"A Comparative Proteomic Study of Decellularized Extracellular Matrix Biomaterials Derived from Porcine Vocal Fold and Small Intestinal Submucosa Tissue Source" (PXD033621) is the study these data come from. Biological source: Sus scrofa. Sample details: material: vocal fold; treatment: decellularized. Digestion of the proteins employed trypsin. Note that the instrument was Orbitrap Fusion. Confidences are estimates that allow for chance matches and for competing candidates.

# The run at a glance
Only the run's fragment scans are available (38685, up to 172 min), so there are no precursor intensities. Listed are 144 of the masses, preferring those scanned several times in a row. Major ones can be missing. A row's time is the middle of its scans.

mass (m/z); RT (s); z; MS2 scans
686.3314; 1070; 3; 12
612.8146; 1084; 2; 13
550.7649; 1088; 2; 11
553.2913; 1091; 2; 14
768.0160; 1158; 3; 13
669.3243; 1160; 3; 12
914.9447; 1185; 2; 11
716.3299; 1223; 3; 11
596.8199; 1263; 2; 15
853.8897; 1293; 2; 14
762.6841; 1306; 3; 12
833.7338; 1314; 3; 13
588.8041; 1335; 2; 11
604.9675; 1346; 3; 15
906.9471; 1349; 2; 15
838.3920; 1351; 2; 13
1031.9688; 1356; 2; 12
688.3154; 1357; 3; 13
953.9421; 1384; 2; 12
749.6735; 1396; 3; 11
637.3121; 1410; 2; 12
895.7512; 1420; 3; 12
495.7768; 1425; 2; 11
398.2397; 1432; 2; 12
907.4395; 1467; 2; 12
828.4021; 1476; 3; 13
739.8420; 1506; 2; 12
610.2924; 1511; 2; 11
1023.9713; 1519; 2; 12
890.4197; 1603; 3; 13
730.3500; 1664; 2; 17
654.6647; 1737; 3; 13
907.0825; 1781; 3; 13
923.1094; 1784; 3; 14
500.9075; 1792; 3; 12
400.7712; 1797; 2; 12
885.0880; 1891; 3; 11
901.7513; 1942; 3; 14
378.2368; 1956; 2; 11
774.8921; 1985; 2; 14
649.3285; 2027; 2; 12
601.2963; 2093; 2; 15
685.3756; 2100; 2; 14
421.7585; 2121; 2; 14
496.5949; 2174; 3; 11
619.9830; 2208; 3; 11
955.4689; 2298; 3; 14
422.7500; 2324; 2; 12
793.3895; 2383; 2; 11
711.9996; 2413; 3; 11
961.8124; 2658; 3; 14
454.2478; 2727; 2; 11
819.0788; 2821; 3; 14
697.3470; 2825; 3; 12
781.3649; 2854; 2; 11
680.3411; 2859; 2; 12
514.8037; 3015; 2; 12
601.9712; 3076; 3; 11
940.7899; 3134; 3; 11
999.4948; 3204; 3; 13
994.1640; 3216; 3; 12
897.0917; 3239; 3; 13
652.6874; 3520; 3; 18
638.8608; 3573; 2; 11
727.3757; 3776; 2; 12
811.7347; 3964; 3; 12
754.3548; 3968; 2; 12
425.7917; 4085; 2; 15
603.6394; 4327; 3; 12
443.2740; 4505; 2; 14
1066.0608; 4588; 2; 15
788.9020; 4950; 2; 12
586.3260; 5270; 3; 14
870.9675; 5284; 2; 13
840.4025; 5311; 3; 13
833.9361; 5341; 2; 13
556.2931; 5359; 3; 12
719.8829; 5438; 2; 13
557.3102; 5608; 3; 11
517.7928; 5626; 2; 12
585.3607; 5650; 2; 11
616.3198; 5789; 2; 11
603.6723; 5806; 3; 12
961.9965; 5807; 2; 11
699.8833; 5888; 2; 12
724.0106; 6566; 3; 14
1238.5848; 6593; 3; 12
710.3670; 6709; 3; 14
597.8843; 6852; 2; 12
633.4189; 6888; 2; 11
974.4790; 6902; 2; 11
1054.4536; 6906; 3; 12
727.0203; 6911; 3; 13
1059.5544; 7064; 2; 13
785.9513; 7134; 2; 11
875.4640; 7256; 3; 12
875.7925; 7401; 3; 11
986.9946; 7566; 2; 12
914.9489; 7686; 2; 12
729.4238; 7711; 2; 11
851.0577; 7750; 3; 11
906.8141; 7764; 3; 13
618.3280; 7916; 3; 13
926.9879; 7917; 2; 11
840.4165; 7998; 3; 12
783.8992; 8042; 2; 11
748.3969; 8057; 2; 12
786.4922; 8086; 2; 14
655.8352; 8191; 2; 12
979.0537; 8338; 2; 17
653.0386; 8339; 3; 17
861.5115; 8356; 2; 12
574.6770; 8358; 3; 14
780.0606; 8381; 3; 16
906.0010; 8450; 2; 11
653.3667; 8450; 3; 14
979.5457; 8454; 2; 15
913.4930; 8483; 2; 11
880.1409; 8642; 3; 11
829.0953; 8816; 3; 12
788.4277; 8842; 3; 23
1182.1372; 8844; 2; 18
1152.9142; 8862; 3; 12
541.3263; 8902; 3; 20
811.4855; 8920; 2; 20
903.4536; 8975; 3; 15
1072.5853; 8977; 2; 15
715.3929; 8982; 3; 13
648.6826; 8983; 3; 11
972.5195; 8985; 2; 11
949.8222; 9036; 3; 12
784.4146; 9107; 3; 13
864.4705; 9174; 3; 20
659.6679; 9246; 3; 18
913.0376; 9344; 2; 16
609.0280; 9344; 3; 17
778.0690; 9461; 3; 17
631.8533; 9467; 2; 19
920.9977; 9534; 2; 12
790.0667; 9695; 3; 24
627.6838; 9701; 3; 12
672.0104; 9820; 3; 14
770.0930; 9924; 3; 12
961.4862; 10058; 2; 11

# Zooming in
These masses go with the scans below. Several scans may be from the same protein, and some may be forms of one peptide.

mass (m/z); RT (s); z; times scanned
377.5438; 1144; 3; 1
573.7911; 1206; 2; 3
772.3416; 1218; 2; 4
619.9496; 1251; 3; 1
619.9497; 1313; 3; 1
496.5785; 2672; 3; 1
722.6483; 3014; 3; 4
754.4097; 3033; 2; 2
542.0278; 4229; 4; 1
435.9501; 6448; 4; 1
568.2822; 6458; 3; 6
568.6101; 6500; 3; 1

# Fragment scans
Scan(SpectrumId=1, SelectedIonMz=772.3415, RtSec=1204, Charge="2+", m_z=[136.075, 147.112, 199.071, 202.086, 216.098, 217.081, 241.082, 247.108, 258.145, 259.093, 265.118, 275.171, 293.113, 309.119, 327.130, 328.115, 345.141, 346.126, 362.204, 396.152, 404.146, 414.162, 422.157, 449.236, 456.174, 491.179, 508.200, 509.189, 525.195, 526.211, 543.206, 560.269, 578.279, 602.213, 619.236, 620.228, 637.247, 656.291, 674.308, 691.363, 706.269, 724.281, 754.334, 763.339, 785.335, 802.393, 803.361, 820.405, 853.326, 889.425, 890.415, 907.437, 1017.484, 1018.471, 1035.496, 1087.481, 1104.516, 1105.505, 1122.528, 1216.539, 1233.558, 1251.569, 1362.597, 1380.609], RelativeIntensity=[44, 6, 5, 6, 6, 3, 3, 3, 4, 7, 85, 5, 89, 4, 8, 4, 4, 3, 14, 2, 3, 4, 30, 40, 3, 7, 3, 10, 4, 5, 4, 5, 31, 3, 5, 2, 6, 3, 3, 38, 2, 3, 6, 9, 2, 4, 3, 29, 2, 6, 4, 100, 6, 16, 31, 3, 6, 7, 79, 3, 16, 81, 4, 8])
Peak assignments:
136.075	Imm-Y
147.112	y1
199.071	internal ES-18
216.098	internal SQ
217.081	internal ES
241.082	internal EE-18
258.145	y2-17
259.093	internal EE
265.118	a2
275.171	y2
293.113	b2
327.130	internal ESQ-18
328.115	internal EES-18
345.141	internal ESQ
346.126	internal EES
362.204	y3
404.146	b3-18
422.157	b3
449.236	y4
491.179	b4-18
509.189	b4
560.269	y5-18
578.279	y5
619.236	b5-18
637.247	b5
691.363	y6
706.269	b6-18
724.281	b6
763.339	p-18^2+
802.393	y7-18
820.405	y7
853.326	b7
889.425	y8-18
890.415	y8-17
907.437	y8
1017.484	y9-18
1018.471	y9-17
1035.496	y9
1104.516	y10-18
1105.505	y10-17
1122.528	y10
1233.558	y11-18
1251.569	y11
1362.597	y12-18
1380.609	y12
Possible sequences:
* YEESQSELESSQK: very strong, 99%
Protein: Myosin-7 (MYH7, P79293)

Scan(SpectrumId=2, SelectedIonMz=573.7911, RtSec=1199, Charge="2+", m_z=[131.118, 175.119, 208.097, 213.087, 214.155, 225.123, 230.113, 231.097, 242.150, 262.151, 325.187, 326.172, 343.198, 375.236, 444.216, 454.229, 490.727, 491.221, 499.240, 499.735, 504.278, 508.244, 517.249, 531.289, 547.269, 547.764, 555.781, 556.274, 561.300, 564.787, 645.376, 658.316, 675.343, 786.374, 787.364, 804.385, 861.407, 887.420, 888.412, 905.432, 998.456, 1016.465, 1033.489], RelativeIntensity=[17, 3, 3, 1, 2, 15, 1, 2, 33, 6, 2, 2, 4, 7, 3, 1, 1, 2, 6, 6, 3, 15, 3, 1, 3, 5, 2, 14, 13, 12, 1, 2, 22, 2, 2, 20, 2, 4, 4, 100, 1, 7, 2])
Peak assignments:
175.119	y1
213.087	internal TE-18
214.155	a2
225.123	b2-17
230.113	internal QT
231.097	internal TE
242.150	b2
262.151	y2
325.187	b3-18
326.172	b3-17
343.198	b3
375.236	y3
444.216	y8-18^2+
454.229	b4-18
504.278	y4
508.244	y9-18^2+
517.249	y9^2+
561.300	y5
564.787	p-18^2+
658.316	y6-17
675.343	y6
786.374	y7-18
787.364	y7-17
804.385	y7
887.420	y8-18
888.412	y8-17
905.432	y8
1016.465	y9-17
1033.489	y9
Possible sequences:
* LQTENGELSR: very strong, 99%
Protein: Myosin-7 (MYH7, P79293)

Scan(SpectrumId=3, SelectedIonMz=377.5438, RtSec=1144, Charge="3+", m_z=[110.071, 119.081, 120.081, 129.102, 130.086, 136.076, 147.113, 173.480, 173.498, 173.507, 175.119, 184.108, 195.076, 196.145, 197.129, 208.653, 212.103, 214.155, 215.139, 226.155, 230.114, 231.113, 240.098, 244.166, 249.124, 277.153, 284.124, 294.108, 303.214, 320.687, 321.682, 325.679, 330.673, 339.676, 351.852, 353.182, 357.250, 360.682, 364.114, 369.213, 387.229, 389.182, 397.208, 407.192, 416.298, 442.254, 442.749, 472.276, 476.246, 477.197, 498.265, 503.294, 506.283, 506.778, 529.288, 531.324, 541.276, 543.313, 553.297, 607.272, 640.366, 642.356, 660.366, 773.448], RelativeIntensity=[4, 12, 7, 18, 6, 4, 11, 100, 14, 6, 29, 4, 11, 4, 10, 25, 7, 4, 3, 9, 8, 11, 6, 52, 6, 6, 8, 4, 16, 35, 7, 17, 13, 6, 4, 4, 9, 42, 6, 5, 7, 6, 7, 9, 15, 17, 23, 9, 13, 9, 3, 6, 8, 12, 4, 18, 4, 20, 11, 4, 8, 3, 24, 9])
Peak assignments:
175.119	y1
208.653	y3^2+
212.103	b2-18
230.114	b2
303.214	y2
321.682	y5-18^2+
387.229	y6^2+
416.298	y3
442.254	y7-18^2+
442.749	y7-17^2+
506.283	y8-18^2+
506.778	y8-17^2+
531.324	y4
642.356	y5-18
660.366	y5
773.448	y6
Possible sequences:
* TQQLEDLKR: very strong, 99%
Protein: Myosin-7 (MYH7, P79293)

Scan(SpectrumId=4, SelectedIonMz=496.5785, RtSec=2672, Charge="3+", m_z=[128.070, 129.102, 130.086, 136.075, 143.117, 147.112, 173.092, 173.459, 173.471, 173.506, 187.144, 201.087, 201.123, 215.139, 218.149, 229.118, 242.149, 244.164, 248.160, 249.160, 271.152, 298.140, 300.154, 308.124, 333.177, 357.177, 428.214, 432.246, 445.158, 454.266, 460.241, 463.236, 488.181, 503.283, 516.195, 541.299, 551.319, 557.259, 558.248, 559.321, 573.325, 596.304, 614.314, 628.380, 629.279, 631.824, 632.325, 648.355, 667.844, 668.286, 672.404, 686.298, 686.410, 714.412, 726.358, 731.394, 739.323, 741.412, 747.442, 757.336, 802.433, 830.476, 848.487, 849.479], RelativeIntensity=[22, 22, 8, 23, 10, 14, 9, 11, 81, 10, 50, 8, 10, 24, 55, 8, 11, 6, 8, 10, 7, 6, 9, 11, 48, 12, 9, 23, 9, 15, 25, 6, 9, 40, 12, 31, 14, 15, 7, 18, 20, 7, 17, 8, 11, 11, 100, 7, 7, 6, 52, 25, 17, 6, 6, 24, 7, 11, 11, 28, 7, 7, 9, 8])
Peak assignments:
129.102	y1-18
130.086	y1-17
147.112	y1
173.092	internal AE-28
201.087	internal AE
201.123	y2-17
218.149	y2
229.118	internal VE
242.149	b2
300.154	internal EAV
333.177	y3
357.177	b3
428.214	b4
432.246	y4
445.158	internal DAEE
503.283	y5
557.259	b5
614.314	y6-18
632.325	y6
668.286	b6-18
686.298	b6
731.394	y7
739.323	b7-18
757.336	b7
802.433	y8
Possible sequences:
* LQDAEEAVEAVN[+0.9840]AK: very strong, 99%
Protein: Myosin-7 (MYH7, P79293)

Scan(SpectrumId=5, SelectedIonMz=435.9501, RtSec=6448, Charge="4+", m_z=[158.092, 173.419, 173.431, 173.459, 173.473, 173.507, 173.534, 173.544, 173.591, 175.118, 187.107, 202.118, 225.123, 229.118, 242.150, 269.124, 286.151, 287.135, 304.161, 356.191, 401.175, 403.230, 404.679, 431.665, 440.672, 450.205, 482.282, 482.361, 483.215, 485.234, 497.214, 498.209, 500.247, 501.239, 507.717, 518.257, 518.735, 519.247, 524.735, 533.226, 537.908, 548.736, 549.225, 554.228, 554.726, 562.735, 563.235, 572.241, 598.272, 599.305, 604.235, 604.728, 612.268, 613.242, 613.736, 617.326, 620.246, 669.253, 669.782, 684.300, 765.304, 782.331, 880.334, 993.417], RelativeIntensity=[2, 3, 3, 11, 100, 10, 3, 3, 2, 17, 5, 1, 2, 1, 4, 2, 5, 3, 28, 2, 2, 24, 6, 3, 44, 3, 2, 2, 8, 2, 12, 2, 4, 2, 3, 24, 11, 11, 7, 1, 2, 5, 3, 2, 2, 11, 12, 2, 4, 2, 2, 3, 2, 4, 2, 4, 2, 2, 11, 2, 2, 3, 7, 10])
Peak assignments:
158.092	y1-17
175.118	y1
202.118	y3^2+
225.123	b2-17
242.150	b2
286.151	y2-18
287.135	y2-17
304.161	y2
356.191	b3
403.230	y3
485.234	b4
500.247	y4-18
518.257	y4
563.235	y9-18^2+
572.241	y9^2+
617.326	y5
684.300	y11-18^2+
765.304	b6
880.334	b7
993.417	b8
Possible sequences:
* LQNEIEDLMVDVER with a calcium ion in place of two protons (+37.947 Da); the site is not settled: strong, 90%
Protein: Myosin-7 (MYH7, P79293)

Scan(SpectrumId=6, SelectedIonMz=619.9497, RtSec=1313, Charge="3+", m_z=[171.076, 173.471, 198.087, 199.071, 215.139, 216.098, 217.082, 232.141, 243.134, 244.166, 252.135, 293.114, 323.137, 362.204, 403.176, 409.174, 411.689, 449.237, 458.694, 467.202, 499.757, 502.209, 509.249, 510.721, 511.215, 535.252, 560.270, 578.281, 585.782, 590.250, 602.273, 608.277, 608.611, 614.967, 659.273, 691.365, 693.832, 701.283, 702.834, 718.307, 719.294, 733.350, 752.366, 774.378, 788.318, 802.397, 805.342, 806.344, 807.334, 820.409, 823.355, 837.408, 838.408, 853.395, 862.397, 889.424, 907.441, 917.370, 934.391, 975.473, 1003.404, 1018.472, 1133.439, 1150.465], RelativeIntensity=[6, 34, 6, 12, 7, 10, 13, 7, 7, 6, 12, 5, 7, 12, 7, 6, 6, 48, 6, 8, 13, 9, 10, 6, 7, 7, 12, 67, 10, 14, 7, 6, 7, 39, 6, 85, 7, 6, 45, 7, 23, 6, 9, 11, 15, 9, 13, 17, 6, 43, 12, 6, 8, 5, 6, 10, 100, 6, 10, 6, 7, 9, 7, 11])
Compared with scan 1, this peptide measures about 314.16 Da heavier. The peaks in common include scan 1's y3, y4, y5, y6, y7 and y8. Shifted by that mass: scan 1's b4 to 823.355 (b6 here).
Peak assignments:
198.087	internal SQ-18
199.071	internal ES-18
215.139	internal EL-28
216.098	internal SQ
217.082	internal ES
243.134	internal EL
293.114	internal YE
362.204	y3
403.176	b6-18^2+
449.237	y4
467.202	b7-18^2+
509.249	y9-18^2+
510.721	b8-18^2+
511.215	b8-17^2+
560.270	y5-18
578.281	y5
590.250	b4-17
691.365	y6
718.307	b5-18
719.294	b5-17
802.397	y7-18
805.342	b6-18
820.409	y7
823.355	b6
889.424	y8-18
907.441	y8
934.391	b7-17
1018.472	y9-17
1150.465	b9-17
Possible sequences:
* QK[+58.0055]YEESQSELESSQK: moderate, 70%
* anything else: very weak, 30%
Protein: Myosin-7 (MYH7, P79293), if the peptide is right

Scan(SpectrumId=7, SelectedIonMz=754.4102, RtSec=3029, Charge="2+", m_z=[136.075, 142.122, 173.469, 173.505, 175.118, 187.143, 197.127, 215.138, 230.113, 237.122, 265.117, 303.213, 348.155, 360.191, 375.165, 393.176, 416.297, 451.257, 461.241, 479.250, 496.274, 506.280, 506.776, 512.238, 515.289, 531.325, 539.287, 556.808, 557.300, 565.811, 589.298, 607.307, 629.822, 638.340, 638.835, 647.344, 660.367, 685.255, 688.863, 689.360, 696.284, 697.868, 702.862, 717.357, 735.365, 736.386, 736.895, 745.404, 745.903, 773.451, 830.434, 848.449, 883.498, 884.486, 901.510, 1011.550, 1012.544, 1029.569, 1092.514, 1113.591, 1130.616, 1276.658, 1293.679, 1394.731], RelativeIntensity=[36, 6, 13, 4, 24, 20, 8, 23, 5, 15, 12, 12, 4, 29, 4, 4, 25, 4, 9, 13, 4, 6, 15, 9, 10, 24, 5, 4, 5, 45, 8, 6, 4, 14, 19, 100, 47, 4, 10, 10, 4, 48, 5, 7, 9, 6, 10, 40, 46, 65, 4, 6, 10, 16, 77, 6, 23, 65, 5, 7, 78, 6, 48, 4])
Against scan 3, the neutral mass is about 377.20 Da heavier. Recurring here: that scan's y1, y2, y3, y4, y5 and y6. Shifted by that mass: that scan's b2 to 607.307 (b5 here).
Peak assignments:
136.075	Imm-Y
175.118	y1
187.143	a2
197.127	b2-18
215.138	b2
230.113	internal TQ
237.122	internal TY-28
265.117	internal TY
303.213	y2
360.191	b3-18
375.165	internal YTQ-18
393.176	internal YTQ
416.297	y3
451.257	y7^2+
461.241	b4-18
479.250	b4
506.280	y8-18^2+
506.776	y8-17^2+
515.289	y8^2+
531.325	y4
556.808	y9-18^2+
557.300	y9-17^2+
565.811	y9^2+
589.298	b5-18
607.307	b5
638.340	y10-18^2+
638.835	y10-17^2+
647.344	y10^2+
660.367	y5
688.863	y11-18^2+
689.360	y11-17^2+
697.868	y11^2+
717.357	b6-18
735.365	b6
745.404	p-18^2+
745.903	p-17^2+
773.451	y6
830.434	b7-18
848.449	b7
883.498	y7-18
884.486	y7-17
901.510	y7
1011.550	y8-18
1012.544	y8-17
1029.569	y8
1092.514	b9
1113.591	y9-17
1130.616	y9
1276.658	y10-17
1293.679	y10
1394.731	y11
Possible sequences:
* LTYTQQLEDLKR: very strong, 99%
Protein: Myosin-7 (MYH7, P79293)

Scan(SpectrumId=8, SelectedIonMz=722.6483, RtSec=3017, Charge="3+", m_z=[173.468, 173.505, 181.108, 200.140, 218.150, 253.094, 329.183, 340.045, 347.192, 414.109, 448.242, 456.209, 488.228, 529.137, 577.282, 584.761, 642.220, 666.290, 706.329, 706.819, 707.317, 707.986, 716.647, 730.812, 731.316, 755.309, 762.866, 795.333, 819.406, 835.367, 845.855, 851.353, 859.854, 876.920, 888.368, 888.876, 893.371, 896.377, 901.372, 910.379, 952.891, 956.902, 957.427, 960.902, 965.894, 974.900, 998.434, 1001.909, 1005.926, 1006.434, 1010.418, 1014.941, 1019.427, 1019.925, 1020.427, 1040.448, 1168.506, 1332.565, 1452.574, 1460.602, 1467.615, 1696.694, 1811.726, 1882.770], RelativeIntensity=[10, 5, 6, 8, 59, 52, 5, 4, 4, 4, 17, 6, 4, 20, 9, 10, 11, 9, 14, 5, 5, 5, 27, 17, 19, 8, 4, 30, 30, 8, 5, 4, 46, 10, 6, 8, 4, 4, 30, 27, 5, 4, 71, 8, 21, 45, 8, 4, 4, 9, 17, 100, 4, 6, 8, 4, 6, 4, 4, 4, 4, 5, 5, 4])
Peak assignments:
200.140	y2-18
218.150	y2
253.094	b2
329.183	y3-18
347.192	y3
414.109	b3
448.242	y4
456.209	b7^2+
529.137	b4
577.282	y5
584.761	b9^2+
642.220	b5
666.290	b10^2+
706.329	y6
716.647	p-18^3+
730.812	b11^2+
731.316	b11^2+ 13C
755.309	b6
762.866	y12^2+
795.333	b12^2+
819.406	y13^2+
835.367	y7
859.854	b13^2+
876.920	y14^2+
901.372	b14-18^2+
910.379	b14^2+
957.427	y15^2+
965.894	b15-18^2+
974.900	b15^2+
998.434	y8
1001.909	b16-17^2+
1006.434	y16-17^2+
1010.418	b16^2+
1014.941	y16^2+
1040.448	b8
1168.506	b9
1460.602	b11
Possible sequences:
* HDC[+58.0055]DLLREQYEEETEAK: very strong, 99%
Protein: Myosin-7 (MYH7, P79293)

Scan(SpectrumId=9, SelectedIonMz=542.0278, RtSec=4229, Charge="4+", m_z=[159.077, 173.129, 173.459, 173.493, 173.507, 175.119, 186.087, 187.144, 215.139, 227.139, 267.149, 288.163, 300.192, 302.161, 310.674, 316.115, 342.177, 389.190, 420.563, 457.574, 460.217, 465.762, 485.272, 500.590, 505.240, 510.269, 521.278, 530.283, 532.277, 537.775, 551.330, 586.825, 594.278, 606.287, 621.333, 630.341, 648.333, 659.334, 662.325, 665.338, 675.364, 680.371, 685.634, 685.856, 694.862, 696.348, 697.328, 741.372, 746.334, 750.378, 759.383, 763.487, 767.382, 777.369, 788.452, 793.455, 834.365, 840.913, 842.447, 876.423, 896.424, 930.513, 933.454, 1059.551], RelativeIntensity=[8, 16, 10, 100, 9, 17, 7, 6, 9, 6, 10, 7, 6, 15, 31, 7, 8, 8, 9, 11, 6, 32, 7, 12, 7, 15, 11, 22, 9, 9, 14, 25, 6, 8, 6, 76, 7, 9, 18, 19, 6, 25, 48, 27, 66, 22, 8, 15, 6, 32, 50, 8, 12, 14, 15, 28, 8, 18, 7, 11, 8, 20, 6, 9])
Peak assignments:
175.119	y1
186.087	internal NA
300.192	b2
389.190	b6^2+
420.563	y10^3+
465.762	y7^2+
485.272	b4
521.278	y8-18^2+
530.283	y8^2+
537.775	p-17^4+
551.330	y4
586.825	y9^2+
621.333	y10-18^2+
630.341	y10^2+
648.333	b5
680.371	y5
685.856	y11-18^2+
694.862	y11^2+
750.378	y12-18^2+
759.383	y12^2+
793.455	y6
840.913	y13^2+
930.513	y7
933.454	y15^2+
1059.551	y8
Possible sequences:
* LK[+58.0055]NAYEESLEHLETFKR: moderate, 75%
* anything else: very weak, 25%
Protein: Myosin-7 (MYH7, P79293), if the peptide is right

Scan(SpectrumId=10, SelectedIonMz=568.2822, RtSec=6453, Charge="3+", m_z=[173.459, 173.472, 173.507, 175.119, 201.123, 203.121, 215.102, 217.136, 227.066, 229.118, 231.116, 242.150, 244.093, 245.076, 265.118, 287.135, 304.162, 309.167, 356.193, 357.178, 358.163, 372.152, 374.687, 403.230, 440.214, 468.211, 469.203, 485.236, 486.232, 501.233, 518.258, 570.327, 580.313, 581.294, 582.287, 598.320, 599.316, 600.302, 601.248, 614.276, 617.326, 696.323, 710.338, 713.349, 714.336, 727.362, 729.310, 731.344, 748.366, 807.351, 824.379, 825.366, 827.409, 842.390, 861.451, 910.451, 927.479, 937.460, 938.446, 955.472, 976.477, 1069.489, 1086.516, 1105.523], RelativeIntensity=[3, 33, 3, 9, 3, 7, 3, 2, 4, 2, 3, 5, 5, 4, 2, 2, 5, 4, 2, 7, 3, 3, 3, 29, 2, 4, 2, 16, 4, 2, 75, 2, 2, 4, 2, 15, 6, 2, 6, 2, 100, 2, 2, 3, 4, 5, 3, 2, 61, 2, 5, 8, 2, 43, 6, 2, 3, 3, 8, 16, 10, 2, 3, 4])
Compared with scan 5, this peptide measures about 37.95 Da lighter. Recurring here: scan 5's b2, b3, b4, y1, y2, y3, y4 and y5. Moved by the same mass: scan 5's b6 to 727.362, b7 to 842.390, b8 to 955.472.
Peak assignments:
175.119	y1
201.123	internal DL-28
203.121	internal MV-28
215.102	internal VD
227.066	internal ED-18
229.118	internal DL
231.116	internal MV
242.150	b2
244.093	internal NE
245.076	internal ED
287.135	y2-17
304.162	y2
309.167	y5^2+
356.193	b3
357.178	internal NEI
358.163	internal IED
372.152	internal QNE
374.687	y6^2+
403.230	y3
468.211	b4-17
485.236	b4
501.233	y4-17
518.258	y4
570.327	a5
580.313	b5-18
581.294	b5-17
598.320	b5
599.316	y5-18
600.302	y5-17
617.326	y5
710.338	b6-17
727.362	b6
731.344	y12^2+
748.366	y6
824.379	b7-18
825.366	b7-17
842.390	b7
861.451	y7
927.479	a8
937.460	b8-18
938.446	b8-17
955.472	b8
976.477	y8
1069.489	b9-17
1086.516	b9
1105.523	y9
Possible sequences:
* LQNEIEDLMVDVER: very strong, 98%
Protein: Myosin-7 (MYH7, P79293)

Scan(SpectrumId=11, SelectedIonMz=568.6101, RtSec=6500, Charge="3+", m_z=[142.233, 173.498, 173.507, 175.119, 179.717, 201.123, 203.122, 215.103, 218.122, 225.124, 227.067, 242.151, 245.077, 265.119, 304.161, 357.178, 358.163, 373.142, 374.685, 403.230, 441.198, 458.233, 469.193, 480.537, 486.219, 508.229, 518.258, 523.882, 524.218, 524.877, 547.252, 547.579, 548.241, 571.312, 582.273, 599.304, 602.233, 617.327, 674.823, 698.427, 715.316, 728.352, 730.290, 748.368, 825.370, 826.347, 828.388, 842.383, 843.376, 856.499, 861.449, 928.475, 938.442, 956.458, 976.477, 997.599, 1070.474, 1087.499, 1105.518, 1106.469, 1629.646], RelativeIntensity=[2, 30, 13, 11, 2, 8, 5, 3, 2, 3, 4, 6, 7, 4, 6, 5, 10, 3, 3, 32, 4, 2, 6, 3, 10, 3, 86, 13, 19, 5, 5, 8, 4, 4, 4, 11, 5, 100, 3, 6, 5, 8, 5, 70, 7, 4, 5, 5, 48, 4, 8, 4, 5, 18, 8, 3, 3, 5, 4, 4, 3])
Compared with scan 10, this peptide measures about 0.98 Da heavier. Recurring here: that scan's y3, y4, y5, y6, y6^2+, y7, y8 and y9. Moved by the same mass: that scan's b3 to 357.178, b4 to 486.219, b5 to 599.304, b6 to 728.352, b7 to 843.376.
Peak assignments:
175.119	y1
215.103	internal VD
225.124	b2-17
227.067	internal N[+0.9840]E-18
242.151	b2
245.077	internal N[+0.9840]E
304.161	y2
357.178	b3
358.163	internal N[+0.9840]EI
374.685	y6^2+
403.230	y3
469.193	b4-17
486.219	b4
518.258	y4
571.312	a5
582.273	b5-17
599.304	b5
617.327	y5
728.352	b6
748.368	y6
825.370	b7-18
826.347	b7-17
843.376	b7
861.449	y7
938.442	b8-18
956.458	b8
976.477	y8
1070.474	b9-17
1087.499	b9
1105.518	y9
Possible sequences:
* LQN[+0.9840]EIEDLMVDVER: strong, 95%
Protein: Myosin-7 (MYH7, P79293)

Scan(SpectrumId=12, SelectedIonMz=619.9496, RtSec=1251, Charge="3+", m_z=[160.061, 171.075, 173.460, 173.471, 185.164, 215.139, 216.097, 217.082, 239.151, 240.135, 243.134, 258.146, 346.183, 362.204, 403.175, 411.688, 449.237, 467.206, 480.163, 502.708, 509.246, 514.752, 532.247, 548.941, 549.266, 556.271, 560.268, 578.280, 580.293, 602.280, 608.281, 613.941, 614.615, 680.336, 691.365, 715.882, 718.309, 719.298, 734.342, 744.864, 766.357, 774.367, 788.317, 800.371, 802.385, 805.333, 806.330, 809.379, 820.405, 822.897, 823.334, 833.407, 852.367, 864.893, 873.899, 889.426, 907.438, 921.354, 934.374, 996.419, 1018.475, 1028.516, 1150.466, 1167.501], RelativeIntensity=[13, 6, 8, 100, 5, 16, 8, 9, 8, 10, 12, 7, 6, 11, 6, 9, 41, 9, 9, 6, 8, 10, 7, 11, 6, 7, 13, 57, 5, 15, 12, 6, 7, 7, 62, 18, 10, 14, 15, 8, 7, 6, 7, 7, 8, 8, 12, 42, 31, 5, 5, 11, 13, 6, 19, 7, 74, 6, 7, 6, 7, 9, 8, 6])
Peak assignments: none made
Possible sequences: unidentified

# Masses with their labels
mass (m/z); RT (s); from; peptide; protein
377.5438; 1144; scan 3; TQQLEDLKR; MYH7
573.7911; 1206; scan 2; LQTENGELSR; MYH7
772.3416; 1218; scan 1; YEESQSELESSQK; MYH7
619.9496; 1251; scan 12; unknown; -
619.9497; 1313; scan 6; QK[+58.0055]YEESQSELESSQK (uncertain); MYH7, if the peptide is right
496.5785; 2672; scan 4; LQDAEEAVEAVN[+0.9840]AK; MYH7
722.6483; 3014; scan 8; HDC[+58.0055]DLLREQYEEETEAK; MYH7
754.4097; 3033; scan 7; LTYTQQLEDLKR; MYH7
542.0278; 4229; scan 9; LK[+58.0055]NAYEESLEHLETFKR (uncertain); MYH7, if the peptide is right
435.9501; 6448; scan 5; LQNEIEDLMVDVER and a calcium ion in place of two protons (+37.947 Da), position not fixed by the fragments; MYH7
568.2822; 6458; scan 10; LQNEIEDLMVDVER; MYH7
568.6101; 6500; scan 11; LQN[+0.9840]EIEDLMVDVER; MYH7

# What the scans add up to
- Scans 1, 2, 3, 4, 5, 7, 8, 10 and 11: 7 peptides of Myosin-7 (MYH7, P79293). These scans cover residues 1280-1289, 1306-1317, 1338-1354, 1397-1410, 1421-1434 and 1460-1472 of its 1935 residues. Scans 6 and 9 may belong here too.